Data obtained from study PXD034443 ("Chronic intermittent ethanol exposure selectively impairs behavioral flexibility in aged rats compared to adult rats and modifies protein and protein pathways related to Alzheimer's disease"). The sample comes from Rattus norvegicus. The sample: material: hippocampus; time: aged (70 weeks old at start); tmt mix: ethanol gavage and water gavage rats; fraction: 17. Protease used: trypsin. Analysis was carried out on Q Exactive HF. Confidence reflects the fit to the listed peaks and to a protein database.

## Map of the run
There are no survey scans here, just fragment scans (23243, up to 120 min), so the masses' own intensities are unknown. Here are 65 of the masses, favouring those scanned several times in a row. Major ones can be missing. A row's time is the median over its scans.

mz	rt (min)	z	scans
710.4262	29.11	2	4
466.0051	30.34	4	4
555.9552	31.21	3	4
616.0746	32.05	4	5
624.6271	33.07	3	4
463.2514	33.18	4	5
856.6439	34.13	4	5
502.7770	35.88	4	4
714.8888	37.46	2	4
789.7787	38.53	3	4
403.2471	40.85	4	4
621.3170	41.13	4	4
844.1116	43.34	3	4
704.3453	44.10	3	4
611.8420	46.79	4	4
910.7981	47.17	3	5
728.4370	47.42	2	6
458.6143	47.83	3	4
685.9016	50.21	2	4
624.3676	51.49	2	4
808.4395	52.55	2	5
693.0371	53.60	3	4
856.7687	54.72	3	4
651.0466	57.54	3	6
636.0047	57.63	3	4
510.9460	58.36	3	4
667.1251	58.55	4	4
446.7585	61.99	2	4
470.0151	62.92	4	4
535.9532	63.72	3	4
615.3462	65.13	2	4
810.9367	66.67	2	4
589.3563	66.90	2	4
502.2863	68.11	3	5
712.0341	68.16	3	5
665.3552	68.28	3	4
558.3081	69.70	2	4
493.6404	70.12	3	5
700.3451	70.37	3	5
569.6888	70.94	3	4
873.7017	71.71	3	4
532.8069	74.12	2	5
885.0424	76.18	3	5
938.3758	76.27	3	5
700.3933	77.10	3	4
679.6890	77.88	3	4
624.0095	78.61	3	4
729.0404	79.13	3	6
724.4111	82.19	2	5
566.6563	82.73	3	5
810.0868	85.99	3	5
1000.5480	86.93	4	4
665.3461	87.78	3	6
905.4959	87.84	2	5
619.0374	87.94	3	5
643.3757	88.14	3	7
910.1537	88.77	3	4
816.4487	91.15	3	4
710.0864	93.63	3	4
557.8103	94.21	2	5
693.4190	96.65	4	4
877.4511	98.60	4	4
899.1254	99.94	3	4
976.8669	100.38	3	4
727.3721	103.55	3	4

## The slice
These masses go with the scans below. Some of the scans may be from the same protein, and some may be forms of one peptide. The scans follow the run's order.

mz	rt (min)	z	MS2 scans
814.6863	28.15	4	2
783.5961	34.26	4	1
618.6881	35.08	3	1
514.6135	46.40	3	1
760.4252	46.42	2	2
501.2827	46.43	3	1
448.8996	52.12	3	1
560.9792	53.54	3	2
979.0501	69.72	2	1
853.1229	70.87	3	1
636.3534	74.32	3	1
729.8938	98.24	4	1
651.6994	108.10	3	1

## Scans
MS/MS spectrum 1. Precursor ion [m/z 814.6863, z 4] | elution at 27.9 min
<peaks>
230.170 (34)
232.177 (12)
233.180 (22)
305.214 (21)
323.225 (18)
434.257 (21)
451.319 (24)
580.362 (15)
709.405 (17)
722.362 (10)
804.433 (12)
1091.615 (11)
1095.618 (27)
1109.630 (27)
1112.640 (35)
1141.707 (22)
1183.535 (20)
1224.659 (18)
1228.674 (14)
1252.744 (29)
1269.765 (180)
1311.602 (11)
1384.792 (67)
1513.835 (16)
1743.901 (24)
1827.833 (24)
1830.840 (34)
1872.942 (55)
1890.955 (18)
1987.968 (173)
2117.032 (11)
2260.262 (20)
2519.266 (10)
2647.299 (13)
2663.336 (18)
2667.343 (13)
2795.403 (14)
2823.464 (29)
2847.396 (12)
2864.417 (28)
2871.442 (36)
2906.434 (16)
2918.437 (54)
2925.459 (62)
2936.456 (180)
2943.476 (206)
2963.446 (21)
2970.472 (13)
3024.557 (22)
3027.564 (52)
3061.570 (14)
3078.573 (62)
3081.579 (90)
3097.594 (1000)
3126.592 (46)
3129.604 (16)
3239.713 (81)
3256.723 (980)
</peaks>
Leading candidate: unknown

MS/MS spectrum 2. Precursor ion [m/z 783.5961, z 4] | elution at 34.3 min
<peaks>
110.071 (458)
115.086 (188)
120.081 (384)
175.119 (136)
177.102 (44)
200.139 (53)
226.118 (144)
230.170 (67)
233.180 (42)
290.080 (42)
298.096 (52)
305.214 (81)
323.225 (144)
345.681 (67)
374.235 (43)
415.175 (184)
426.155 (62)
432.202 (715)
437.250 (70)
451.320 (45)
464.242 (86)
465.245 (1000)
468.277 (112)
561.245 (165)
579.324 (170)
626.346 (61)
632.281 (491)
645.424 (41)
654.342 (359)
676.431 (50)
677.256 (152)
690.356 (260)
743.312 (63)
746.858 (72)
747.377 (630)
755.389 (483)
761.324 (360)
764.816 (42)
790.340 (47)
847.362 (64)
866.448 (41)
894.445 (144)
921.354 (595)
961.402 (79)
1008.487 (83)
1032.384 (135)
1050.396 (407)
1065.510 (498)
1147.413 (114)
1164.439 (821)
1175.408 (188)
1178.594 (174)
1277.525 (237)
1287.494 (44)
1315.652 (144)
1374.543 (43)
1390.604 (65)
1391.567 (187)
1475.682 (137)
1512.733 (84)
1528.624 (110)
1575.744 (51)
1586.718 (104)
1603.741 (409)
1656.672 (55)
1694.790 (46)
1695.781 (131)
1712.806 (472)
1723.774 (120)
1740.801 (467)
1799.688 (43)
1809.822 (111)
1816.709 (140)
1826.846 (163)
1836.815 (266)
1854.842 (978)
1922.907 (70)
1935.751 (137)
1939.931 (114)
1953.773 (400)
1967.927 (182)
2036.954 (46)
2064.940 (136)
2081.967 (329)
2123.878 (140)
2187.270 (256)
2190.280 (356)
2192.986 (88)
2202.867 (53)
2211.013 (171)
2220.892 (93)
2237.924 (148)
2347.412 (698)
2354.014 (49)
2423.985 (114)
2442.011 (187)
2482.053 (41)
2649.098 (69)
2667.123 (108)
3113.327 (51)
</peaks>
Leading candidate: (tmtpro)-C(cam)PQGFNGIHC(cam)QHNINEC(cam)EAEPC(cam)R - 0.99
Fragment annotation: y1 = 175.119, y3 = 432.202, y4 = 561.245, y5 = 632.281, y6 = 761.324, y7 = 921.354, y8 = 1050.396, y9 = 1164.439, y10 = 1277.525, y11 = 1391.567, y12 = 1528.624, y12++ = 764.816, y13 = 1656.672, y14 = 1816.709, y15 = 1953.773, y17 = 2123.878, y18 = 2237.924, y20 = 2442.011, y22 = 2667.123, b1 = 465.245, b3 = 690.356, b4 = 747.377, b5 = 894.445, b6 = 1008.487, b7 = 1065.510, b8 = 1178.594, b9 = 1315.652, b10 = 1475.682, b11 = 1603.741, b12 = 1740.801, b13 = 1854.842, b14 = 1967.927, b15 = 2081.967, b16 = 2211.013, y3-NH3 = 415.175, y6-H2O = 743.312, y8-H2O = 1032.384, y9-NH3 = 1147.413, y11-NH3 = 1374.543, y14-NH3 = 1799.688, y15-H2O = 1935.751, y18-NH3 = 2220.892, y20-H2O = 2423.985, y22-H2O = 2649.098, b11-NH3 = 1586.718, b12-NH3 = 1723.774, b15-NH3 = 2064.940, b16-H2O = 2192.986, b17-NH3 = 2354.014, b21-NH3++ = 1390.604, a1 = 437.250, a5 = 866.448, a11 = 1575.744, a12 = 1712.806, a13 = 1826.846, a14 = 1939.931, int(PQ) = 226.118, int(EC(cam)) = 290.080, int(HC(cam)) = 298.096, int(HC(cam)Q) = 426.155, H immonium = 110.071, F immonium = 120.081, whole tag = 305.214

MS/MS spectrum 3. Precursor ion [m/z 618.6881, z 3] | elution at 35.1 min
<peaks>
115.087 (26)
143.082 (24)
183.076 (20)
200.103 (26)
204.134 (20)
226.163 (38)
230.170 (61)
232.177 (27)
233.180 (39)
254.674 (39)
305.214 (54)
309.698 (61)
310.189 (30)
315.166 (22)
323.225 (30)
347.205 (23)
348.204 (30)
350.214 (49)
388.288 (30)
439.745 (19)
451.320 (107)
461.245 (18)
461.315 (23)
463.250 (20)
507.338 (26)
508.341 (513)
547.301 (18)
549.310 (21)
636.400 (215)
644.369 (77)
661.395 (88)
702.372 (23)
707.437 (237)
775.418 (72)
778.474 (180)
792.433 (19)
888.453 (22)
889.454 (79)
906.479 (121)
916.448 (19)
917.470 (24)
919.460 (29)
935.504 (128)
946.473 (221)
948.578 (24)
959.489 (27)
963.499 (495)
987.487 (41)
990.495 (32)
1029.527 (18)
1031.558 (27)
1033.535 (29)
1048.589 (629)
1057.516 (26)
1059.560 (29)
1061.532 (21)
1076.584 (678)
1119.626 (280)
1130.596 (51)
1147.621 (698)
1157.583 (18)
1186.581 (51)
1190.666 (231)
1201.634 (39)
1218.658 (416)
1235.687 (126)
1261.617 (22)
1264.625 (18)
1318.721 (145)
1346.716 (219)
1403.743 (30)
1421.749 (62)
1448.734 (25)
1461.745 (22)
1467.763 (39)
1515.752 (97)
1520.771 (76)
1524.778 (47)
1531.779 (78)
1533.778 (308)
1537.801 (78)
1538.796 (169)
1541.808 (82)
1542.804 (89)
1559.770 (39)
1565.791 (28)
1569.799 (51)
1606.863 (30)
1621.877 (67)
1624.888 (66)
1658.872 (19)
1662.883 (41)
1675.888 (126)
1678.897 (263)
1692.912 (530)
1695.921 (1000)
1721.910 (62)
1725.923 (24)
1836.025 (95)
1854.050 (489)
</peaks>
Leading candidate: (tmtpro)-RAEMNGLAAQGK(tmtpro) - 0.99
Fragment annotation: y1 = 451.320, y1++ = 226.163, y2 = 508.341, y2++ = 254.674, y3 = 636.400, y4 = 707.437, y5 = 778.474, y7 = 948.578, b1 = 461.315, b3 = 661.395, b4 = 792.433, b5 = 906.479, b6 = 963.499, b7 = 1076.584, b8 = 1147.621, b9 = 1218.658, b10 = 1346.716, b11 = 1403.743, b11++ = 702.372, y3-NH3++ = 310.189, b3-NH3 = 644.369, b5-NH3 = 889.454, b6-NH3 = 946.473, b7-NH3 = 1059.560, b8-NH3 = 1130.596, b9-NH3 = 1201.634, a6 = 935.504, a7 = 1048.589, a8 = 1119.626, a9 = 1190.666, a10 = 1318.721, prec = 1854.050, int(AA-CO) = 115.087, int(AA) = 143.082, int(AQ) = 200.103, whole tag = 305.214

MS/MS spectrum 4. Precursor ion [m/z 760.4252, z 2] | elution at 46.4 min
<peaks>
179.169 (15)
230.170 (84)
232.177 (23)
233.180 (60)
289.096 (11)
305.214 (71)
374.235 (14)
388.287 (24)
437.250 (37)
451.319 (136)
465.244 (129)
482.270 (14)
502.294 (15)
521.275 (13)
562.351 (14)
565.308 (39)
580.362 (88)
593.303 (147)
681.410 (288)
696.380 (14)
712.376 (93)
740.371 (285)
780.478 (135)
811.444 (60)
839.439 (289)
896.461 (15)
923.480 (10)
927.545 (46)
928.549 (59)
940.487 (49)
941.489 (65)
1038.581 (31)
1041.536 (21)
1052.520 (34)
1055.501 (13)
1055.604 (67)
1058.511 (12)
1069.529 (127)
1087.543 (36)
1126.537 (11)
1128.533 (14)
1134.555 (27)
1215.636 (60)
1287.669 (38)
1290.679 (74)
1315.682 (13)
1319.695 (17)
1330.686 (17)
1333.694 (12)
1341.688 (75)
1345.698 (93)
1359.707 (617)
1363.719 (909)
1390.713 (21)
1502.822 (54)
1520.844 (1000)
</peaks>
Leading candidate: (tmtpro)-C(cam)QFVTEK(tmtpro) - 0.99
Fragment annotation: y1 = 451.319, y2 = 580.362, y3 = 681.410, y4 = 780.478, y5 = 927.545, y6 = 1055.604, b1 = 465.244, b2 = 593.303, b3 = 740.371, b4 = 839.439, b5 = 940.487, b6 = 1069.529, y2-H2O = 562.351, y6-NH3 = 1038.581, a1 = 437.250, a2 = 565.308, a3 = 712.376, a4 = 811.444, a6 = 1041.536, whole tag = 305.214

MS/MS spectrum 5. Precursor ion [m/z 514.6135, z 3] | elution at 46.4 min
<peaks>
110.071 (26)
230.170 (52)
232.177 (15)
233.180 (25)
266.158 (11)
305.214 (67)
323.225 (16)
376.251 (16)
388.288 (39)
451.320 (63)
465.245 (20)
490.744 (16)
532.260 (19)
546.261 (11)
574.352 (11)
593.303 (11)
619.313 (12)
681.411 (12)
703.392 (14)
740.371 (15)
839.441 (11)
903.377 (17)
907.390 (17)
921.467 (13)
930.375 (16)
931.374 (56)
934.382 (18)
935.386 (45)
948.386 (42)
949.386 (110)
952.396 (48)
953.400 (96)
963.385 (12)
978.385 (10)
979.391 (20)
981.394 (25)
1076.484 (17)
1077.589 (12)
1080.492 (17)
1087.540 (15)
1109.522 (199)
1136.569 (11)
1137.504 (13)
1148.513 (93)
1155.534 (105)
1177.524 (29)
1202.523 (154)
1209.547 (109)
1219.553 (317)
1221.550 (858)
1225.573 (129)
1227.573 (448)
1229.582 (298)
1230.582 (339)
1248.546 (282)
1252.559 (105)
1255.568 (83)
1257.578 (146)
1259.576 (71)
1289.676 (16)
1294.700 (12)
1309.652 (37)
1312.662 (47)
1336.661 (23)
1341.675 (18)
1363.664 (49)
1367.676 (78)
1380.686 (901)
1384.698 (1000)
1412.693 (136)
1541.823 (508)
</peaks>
Leading candidate: (tmtpro)-C(cam)QFVTEK(tmtpro) with a sodium ion in place of a proton (+21.982 Da) (unlocalised) - 0.40
Fragment annotation: y1 = 451.320, y3 = 703.392, y6 = 1077.589, b1 = 465.245, b2 = 593.303, b3 = 740.371, b4 = 839.441, prec = 1541.823, whole tag = 305.214

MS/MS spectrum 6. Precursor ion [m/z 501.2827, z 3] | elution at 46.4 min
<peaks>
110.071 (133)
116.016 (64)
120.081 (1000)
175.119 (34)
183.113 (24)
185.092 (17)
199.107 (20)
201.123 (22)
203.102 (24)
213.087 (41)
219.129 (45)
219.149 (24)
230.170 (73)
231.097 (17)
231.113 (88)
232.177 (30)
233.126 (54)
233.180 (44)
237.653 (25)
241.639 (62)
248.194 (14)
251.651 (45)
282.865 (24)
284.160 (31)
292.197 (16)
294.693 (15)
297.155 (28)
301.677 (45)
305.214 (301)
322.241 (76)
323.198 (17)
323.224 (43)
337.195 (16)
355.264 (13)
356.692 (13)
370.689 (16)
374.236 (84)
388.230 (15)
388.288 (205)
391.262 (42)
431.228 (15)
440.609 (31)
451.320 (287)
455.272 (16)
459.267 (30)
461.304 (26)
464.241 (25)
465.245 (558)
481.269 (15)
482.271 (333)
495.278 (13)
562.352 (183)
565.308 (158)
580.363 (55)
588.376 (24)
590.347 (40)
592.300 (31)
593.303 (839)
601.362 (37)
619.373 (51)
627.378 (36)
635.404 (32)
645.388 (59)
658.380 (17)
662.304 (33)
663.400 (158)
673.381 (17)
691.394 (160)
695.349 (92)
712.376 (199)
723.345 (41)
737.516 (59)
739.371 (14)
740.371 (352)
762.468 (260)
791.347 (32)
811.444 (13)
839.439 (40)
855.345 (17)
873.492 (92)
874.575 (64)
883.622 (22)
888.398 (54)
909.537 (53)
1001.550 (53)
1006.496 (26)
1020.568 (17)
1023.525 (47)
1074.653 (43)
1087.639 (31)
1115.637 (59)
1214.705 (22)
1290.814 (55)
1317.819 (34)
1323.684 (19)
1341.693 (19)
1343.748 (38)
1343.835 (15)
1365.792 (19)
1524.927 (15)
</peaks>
Against scan 4, this peptide measures about 18.01 Da lighter. Recurring here: that scan's b1, b2, b3, b4, y1 and y2. Moved by the same mass: that scan's y3 to 663.400, y4 to 762.468, y5 to 909.537.
Leading candidate: (tmtpro)-C(cam)QFVT(-h2o)EK(tmtpro) - 0.85
Fragment annotation: y1 = 451.320, y2 = 580.363, y3 = 663.400, y4 = 762.468, y5 = 909.537, y5++ = 455.272, b1 = 465.245, b2 = 593.303, b3 = 740.371, b4 = 839.439, y2-H2O = 562.352, y3-H2O = 645.388, y3-H2O++ = 323.198, y6-NH3 = 1020.568, b3-NH3 = 723.345, a2 = 565.308, a3 = 712.376, a4 = 811.444, prec-H2O+++ = 495.278, int(VT(-h2o)) = 183.113, int(T(-h2o)E-CO) = 185.092, int(T(-h2o)E) = 213.087, F immonium = 120.081, whole tag = 305.214

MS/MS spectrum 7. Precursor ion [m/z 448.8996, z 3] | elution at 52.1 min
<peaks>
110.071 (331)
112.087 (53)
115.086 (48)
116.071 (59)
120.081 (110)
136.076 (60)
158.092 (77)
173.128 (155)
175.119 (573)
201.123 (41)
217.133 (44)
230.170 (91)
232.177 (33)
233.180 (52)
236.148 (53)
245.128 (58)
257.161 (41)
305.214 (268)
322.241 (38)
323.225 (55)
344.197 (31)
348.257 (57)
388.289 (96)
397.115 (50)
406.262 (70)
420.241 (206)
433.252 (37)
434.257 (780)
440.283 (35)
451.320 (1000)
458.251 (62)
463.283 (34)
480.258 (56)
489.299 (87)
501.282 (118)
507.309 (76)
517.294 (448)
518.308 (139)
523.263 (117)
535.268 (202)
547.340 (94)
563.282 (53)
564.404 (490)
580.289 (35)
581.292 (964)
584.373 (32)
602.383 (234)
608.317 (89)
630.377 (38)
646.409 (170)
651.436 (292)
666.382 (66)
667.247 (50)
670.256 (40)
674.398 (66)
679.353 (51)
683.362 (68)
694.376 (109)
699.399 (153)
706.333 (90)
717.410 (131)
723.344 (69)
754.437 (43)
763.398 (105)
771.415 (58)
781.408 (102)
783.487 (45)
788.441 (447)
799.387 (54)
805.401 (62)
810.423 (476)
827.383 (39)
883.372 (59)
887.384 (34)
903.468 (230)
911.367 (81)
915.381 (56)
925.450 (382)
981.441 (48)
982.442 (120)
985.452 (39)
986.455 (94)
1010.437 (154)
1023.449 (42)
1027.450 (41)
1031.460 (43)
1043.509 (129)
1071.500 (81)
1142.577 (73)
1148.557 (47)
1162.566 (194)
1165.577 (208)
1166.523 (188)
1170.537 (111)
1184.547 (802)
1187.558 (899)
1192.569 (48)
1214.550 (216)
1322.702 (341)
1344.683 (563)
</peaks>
Leading candidate: (tmtpro)-DDNGVPFVR with a sodium ion in place of a proton (+21.982 Da) (unlocalised) - 0.40
Fragment annotation: y1 = 175.119, y4 = 518.308, y6 = 674.398, y7 = 788.441, y8 = 925.450, b1 = 420.241, b5 = 827.383, b7 = 1071.500, y1-NH3 = 158.092, y2-NH3 = 257.161, y4-NH3 = 501.282, y7-NH3 = 771.415, a5 = 799.387, a7 = 1043.509, prec = 1344.683, R-NH3 immonium = 112.087, F immonium = 120.081, whole tag = 305.214

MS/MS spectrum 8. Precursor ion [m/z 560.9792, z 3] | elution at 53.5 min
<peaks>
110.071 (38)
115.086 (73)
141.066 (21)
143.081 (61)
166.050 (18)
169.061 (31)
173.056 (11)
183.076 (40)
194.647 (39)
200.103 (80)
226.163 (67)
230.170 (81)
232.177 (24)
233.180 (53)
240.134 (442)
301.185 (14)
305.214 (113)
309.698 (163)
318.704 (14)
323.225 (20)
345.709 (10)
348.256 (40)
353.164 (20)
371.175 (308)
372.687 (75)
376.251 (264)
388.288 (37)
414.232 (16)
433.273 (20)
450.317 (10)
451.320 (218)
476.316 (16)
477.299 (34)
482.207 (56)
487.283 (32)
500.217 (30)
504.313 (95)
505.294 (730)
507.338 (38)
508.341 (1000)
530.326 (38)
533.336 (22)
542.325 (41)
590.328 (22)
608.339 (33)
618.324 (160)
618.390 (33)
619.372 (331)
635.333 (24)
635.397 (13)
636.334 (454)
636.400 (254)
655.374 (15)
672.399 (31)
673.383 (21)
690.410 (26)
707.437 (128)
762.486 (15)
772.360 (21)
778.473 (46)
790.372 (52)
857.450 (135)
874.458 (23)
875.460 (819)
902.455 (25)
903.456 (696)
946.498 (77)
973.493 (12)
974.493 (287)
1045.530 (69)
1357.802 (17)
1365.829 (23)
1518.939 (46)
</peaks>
Compared with scan 3, this peptide measures about 173.13 Da lighter. Shared peaks include that scan's y1, y1++, y2, y3, y4 and y5. Shifted by that mass: that scan's b6 to 790.372 (b5 here), b7 to 903.456 (b6 here), b8 to 974.493 (b7 here), b9 to 1045.530 (b8 here).
Leading candidate: (tmtpro)-AEMN(-nh3)GLAAQGK(tmtpro) - 0.75
Fragment annotation: y1 = 451.320, y1++ = 226.163, y2 = 508.341, y3 = 636.400, y3++ = 318.704, y4 = 707.437, y5 = 778.473, b1 = 376.251, b2 = 505.294, b3 = 636.334, b5 = 790.372, b6 = 903.456, b7 = 974.493, b8 = 1045.530, y3-H2O = 618.390, y3-NH3 = 619.372, y4-NH3 = 690.410, y4-NH3++ = 345.709, b2-H2O = 487.283, b3-H2O = 618.324, b5-H2O = 772.360, a1 = 348.256, a2 = 477.299, a3 = 608.339, a6 = 875.460, a7 = 946.498, int(AA-CO) = 115.086, int(AA) = 143.081, int(AQ) = 200.103, whole tag = 305.214

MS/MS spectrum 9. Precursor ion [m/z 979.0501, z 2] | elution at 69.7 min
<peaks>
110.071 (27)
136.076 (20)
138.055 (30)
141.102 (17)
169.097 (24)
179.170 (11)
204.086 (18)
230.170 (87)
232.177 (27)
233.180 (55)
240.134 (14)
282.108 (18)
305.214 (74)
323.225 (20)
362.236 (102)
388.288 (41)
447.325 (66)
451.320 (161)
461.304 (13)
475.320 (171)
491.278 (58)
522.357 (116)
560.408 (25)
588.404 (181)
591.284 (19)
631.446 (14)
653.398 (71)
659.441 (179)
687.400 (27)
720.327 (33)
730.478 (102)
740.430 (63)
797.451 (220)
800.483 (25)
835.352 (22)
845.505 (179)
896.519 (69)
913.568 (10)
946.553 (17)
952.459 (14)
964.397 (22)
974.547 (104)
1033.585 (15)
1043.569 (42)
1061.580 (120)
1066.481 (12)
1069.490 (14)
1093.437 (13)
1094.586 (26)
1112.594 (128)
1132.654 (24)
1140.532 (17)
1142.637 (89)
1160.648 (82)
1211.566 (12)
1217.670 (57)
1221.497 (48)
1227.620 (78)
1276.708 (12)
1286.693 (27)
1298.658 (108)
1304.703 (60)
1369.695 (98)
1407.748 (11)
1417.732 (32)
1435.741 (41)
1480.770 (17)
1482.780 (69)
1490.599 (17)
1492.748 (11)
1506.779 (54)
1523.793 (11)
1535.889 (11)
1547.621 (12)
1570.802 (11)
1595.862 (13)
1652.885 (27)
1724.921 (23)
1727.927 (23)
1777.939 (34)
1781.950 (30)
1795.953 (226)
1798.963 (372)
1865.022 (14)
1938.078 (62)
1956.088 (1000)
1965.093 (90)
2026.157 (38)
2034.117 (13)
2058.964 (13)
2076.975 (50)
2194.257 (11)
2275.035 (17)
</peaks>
Leading candidate: (tmtpro)-GILAADESVGSMAK(tmtpro) - 0.99
Fragment annotation: y1 = 451.320, y2 = 522.357, y3 = 653.398, y4 = 740.430, y5 = 797.451, y6 = 896.519, y8 = 1112.594, y9 = 1227.620, y10 = 1298.658, y11 = 1369.695, y12 = 1482.780, y13 = 1595.862, b1 = 362.236, b2 = 475.320, b3 = 588.404, b4 = 659.441, b5 = 730.478, b6 = 845.505, b7 = 974.547, b8 = 1061.580, b9 = 1160.648, b10 = 1217.670, b11 = 1304.703, b12 = 1435.741, b13 = 1506.779, y8-H2O = 1094.586, b8-H2O = 1043.569, b9-H2O = 1142.637, b11-H2O = 1286.693, b12-H2O = 1417.732, a2 = 447.325, a3 = 560.408, a4 = 631.446, a7 = 946.553, a8 = 1033.585, a9 = 1132.654, a11 = 1276.708, a12 = 1407.748, whole tag = 305.214

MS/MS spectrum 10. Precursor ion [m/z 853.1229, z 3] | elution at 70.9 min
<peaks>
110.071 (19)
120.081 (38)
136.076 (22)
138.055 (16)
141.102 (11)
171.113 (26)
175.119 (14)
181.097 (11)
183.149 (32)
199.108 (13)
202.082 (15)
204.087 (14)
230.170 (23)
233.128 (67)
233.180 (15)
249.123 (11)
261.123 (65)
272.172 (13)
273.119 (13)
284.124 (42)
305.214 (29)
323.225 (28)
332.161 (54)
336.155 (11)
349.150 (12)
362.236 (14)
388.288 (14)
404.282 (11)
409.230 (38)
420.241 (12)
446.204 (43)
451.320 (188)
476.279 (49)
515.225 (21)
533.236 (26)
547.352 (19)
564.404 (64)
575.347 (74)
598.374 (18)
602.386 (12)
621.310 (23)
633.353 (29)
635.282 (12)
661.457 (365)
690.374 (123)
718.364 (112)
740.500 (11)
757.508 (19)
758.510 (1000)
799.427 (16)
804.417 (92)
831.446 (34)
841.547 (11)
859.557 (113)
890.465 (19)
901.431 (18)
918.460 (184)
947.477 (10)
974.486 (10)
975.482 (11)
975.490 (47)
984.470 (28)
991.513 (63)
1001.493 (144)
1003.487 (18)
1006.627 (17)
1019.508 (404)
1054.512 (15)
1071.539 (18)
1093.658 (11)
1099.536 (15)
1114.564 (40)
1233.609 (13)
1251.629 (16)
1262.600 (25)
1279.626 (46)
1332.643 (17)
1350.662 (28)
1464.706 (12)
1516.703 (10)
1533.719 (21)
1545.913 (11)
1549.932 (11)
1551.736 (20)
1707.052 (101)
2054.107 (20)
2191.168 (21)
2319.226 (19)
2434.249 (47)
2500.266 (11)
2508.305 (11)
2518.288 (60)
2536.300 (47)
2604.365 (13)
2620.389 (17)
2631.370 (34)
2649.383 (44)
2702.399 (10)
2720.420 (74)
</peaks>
Leading candidate: (tmtpro)-GNVDNNTPYANSFTPPIK(tmtpro) - 0.99
Fragment annotation: y1 = 451.320, y2 = 564.404, y3 = 661.457, y4 = 758.510, y5 = 859.557, y6 = 1006.627, y7 = 1093.658, b1 = 362.236, b2 = 476.279, b3 = 575.347, b4 = 690.374, b5 = 804.417, b6 = 918.460, b7 = 1019.508, b9 = 1279.626, b10 = 1350.662, b11 = 1464.706, b12 = 1551.736, y4-H2O = 740.500, y5-H2O = 841.547, b6-NH3 = 901.431, b7-H2O = 1001.493, b8-NH3 = 1099.536, b9-NH3 = 1262.600, b10-H2O = 1332.643, b12-H2O = 1533.719, a3 = 547.352, a6 = 890.465, a7 = 991.513, a9 = 1251.629, int(TP-CO) = 171.113, int(TP-H2O) = 181.097, int(TP) = 199.108, int(NS) = 202.082, int(PY-CO) = 233.128, int(FT) = 249.123, int(PY) = 261.123, int(ANS) = 273.119, int(PYA) = 332.161, int(SFT) = 336.155, int(YAN) = 349.150, int(PYAN) = 446.204, int(PYANS) = 533.236, F immonium = 120.081, Y immonium = 136.076, whole tag = 305.214

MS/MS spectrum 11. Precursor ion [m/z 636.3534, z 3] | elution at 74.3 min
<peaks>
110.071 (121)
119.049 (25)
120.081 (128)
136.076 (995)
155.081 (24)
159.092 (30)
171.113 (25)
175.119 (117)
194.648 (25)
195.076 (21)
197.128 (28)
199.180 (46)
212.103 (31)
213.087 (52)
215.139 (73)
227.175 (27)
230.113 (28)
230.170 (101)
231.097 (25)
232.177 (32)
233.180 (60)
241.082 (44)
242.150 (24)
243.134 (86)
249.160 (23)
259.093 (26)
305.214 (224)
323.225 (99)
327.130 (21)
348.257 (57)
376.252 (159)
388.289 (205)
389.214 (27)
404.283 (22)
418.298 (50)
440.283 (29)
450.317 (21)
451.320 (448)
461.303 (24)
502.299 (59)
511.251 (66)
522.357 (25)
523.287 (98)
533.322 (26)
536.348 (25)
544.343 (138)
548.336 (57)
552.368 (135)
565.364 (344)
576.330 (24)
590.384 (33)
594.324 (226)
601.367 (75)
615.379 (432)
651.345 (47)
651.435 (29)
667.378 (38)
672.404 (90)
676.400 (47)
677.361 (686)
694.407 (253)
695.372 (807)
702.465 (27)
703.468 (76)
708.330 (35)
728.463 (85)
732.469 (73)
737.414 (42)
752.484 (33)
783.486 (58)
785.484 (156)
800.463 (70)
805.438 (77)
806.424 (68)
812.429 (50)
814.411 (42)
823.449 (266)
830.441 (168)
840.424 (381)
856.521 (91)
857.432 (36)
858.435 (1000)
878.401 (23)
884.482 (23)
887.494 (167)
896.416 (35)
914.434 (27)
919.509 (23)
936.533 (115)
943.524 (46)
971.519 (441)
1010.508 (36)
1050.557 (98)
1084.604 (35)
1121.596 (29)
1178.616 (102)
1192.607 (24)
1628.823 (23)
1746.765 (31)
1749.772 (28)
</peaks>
Leading candidate: (tmtpro)-SMATYLLEENK(tmtpro) - 0.99
Fragment annotation: y1 = 451.320, y2 = 565.364, y3 = 694.407, y4 = 823.449, y5 = 936.533, b2 = 523.287, b3 = 594.324, b4 = 695.372, b5 = 858.435, b6 = 971.519, b7 = 1084.604, y2-NH3 = 548.336, y3-H2O = 676.400, y4-H2O = 805.438, y4-NH3 = 806.424, y5-NH3 = 919.509, b4-H2O = 677.361, b5-H2O = 840.424, a4 = 667.378, a5 = 830.441, a6 = 943.524, int(LL-CO) = 199.180, int(LE-CO) = 215.139, int(LL) = 227.175, int(EE-CO) = 231.097, int(EE-H2O) = 241.082, int(LE) = 243.134, int(EE) = 259.093, Y immonium = 136.076, whole tag = 305.214

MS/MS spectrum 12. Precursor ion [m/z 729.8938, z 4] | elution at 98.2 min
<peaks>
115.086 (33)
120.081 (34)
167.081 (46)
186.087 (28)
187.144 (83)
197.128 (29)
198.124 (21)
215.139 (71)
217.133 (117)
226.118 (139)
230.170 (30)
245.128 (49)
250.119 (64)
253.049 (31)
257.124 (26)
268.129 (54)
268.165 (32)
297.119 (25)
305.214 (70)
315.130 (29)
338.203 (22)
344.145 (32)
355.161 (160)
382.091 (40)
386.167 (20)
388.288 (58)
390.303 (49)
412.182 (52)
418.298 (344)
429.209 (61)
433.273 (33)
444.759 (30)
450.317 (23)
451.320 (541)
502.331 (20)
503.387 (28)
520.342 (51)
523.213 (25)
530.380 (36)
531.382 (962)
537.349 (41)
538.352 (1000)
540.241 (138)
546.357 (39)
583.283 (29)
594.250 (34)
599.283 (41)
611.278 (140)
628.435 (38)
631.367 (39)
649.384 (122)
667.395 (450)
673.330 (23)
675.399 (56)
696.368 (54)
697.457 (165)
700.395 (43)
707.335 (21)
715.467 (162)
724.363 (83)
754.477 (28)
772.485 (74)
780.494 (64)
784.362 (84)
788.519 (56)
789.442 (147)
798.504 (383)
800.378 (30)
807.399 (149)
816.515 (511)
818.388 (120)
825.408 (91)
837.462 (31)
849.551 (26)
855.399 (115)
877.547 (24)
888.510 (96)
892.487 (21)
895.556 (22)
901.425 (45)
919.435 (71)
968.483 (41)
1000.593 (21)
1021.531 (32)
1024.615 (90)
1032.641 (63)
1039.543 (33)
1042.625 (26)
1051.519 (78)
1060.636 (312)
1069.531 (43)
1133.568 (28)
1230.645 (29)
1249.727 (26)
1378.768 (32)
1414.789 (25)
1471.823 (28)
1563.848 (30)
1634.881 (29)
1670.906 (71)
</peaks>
Leading candidate: (tmtpro)-IIPSTPFPQEGQALTLTC(triox)ESK(tmtpro) - 0.90
Fragment annotation: y1 = 451.320, y2 = 538.352, y3 = 667.395, y4 = 818.388, y5 = 919.435, y7 = 1133.568, b1 = 418.298, b2 = 531.382, b3 = 628.435, b4 = 715.467, b5 = 816.515, b7 = 1060.636, b10 = 1414.789, b11 = 1471.823, b13 = 1670.906, y2-H2O = 520.342, y3-H2O = 649.384, y4-H2O = 800.378, y5-H2O = 901.425, y12-H2O++ = 807.399, b4-H2O = 697.457, b5-H2O = 798.504, b6-H2O = 895.556, b7-H2O = 1042.625, a1 = 390.303, a2 = 503.387, a5 = 788.519, a7 = 1032.641, int(GQ) = 186.087, int(LT-CO) = 187.144, int(LT-H2O) = 197.128, int(PQ-CO) = 198.124, int(LT) = 215.139, int(PF-CO) = 217.133, int(PQ) = 226.118, int(PF) = 245.128, int(TC(triox)) = 253.049, int(GQA) = 257.124, int(QEG-H2O) = 297.119, int(QEG) = 315.130, int(PQE) = 355.161, int(TC(triox)E) = 382.091, int(EGQA) = 386.167, int(PQEG) = 412.182, int(PQEGQ) = 540.241, int(PFPQE) = 599.283, int(PQEGQA) = 611.278, F immonium = 120.081, whole tag = 305.214

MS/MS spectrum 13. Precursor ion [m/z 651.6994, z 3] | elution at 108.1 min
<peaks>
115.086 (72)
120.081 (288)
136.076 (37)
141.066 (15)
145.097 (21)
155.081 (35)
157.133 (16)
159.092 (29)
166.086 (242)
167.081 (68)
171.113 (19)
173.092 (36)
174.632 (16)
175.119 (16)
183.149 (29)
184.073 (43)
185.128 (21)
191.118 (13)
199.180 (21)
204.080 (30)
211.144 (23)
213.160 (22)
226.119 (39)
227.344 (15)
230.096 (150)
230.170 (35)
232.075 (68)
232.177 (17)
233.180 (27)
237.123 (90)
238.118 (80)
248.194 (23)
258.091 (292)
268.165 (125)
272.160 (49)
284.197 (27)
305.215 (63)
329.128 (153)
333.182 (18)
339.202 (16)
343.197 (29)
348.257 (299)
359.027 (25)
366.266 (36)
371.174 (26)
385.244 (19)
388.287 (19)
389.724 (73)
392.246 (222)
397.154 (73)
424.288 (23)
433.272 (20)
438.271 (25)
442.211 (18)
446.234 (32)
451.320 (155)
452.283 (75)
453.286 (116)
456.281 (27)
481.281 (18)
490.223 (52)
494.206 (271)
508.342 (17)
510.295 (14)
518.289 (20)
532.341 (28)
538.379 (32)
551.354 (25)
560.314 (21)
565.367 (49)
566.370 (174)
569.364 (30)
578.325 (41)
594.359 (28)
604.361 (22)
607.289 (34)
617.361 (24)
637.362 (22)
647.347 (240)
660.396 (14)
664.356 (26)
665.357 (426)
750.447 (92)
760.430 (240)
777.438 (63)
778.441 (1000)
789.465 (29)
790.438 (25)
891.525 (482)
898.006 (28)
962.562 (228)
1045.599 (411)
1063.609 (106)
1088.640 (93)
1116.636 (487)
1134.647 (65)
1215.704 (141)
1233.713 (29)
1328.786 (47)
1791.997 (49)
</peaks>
Leading candidate: (tmtpro)-SWSIIATAVLLPC(cam)AF - 0.99
Fragment annotation: y1 = 166.086, y2 = 237.123, y3 = 397.154, y4 = 494.206, y5 = 607.289, b1 = 392.246, b2 = 578.325, b3 = 665.357, b4 = 778.441, b5 = 891.525, b6 = 962.562, b7 = 1063.609, b8 = 1134.647, b9 = 1233.713, b2-H2O = 560.314, b3-H2O = 647.347, b4-H2O = 760.430, b7-H2O = 1045.599, b8-H2O = 1116.636, b9-H2O = 1215.704, b10-H2O = 1328.786, a3 = 637.362, a4 = 750.447, int(AT-CO) = 145.097, int(AT-H2O) = 155.081, int(IA-CO) = 157.133, int(AV) = 171.113, int(AT) = 173.092, int(LP-CO) = 183.149, int(IA) = 185.128, int(C(cam)A-CO) = 204.080, int(LP) = 211.144, int(VL) = 213.160, int(PC(cam)-CO) = 230.096, int(C(cam)A) = 232.075, int(PC(cam)) = 258.091, int(TAV) = 272.160, int(AVL) = 284.197, int(PC(cam)A) = 329.128, int(ATAV) = 343.197, int(LPC(cam)) = 371.174, int(SIIA) = 385.244, int(LPC(cam)A) = 442.211, F immonium = 120.081, W immonium = 159.092, whole tag = 305.215

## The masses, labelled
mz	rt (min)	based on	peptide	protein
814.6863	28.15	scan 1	unlabelled	-
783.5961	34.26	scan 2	(tmtpro)-C(cam)PQGFNGIHC(cam)QHNINEC(cam)EAEPC(cam)R	Edil3
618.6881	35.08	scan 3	(tmtpro)-RAEMNGLAAQGK(tmtpro)	Aldoc
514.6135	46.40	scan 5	(tmtpro)-C(cam)QFVTEK(tmtpro), carrying a sodium ion in place of a proton (+21.982 Da) at an undetermined site (only a guess)	Aldoc, if the peptide is right
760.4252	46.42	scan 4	(tmtpro)-C(cam)QFVTEK(tmtpro)	Aldoc
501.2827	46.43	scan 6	(tmtpro)-C(cam)QFVT(-h2o)EK(tmtpro)	Aldoc
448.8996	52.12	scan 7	(tmtpro)-DDNGVPFVR, carrying a sodium ion in place of a proton (+21.982 Da) at an undetermined site (only a guess)	Aldoc, if the peptide is right
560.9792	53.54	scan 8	(tmtpro)-AEMN(-nh3)GLAAQGK(tmtpro) (uncertain)	Aldoc, if the peptide is right
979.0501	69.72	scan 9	(tmtpro)-GILAADESVGSMAK(tmtpro)	Aldoc
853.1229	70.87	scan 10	(tmtpro)-GNVDNNTPYANSFTPPIK(tmtpro)	Edil3
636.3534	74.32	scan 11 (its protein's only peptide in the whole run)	(tmtpro)-SMATYLLEENK(tmtpro)	Dock11 (rests on one peptide)
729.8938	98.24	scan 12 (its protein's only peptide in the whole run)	(tmtpro)-IIPSTPFPQEGQALTLTC(triox)ESK(tmtpro)	Cadm2 (rests on one peptide)
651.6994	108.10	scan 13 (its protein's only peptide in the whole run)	(tmtpro)-SWSIIATAVLLPC(cam)AF	Slc32a1 (rests on one peptide)

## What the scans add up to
- Scans 2 and 10: 2 peptides of EGF-like repeat and discoidin I-like domain-containing protein 3 (Edil3, A6I4M7). These scans cover residues 106-128 and 272-289 of its 479 residues.
- Scans 3, 4, 6 and 9: 3 peptides of Fructose-bisphosphate aldolase C (Aldoc, P09117). These scans cover residues 29-42, 202-208 and 331-342 of its 363 residues. Scans 5, 7 and 8 may belong here too.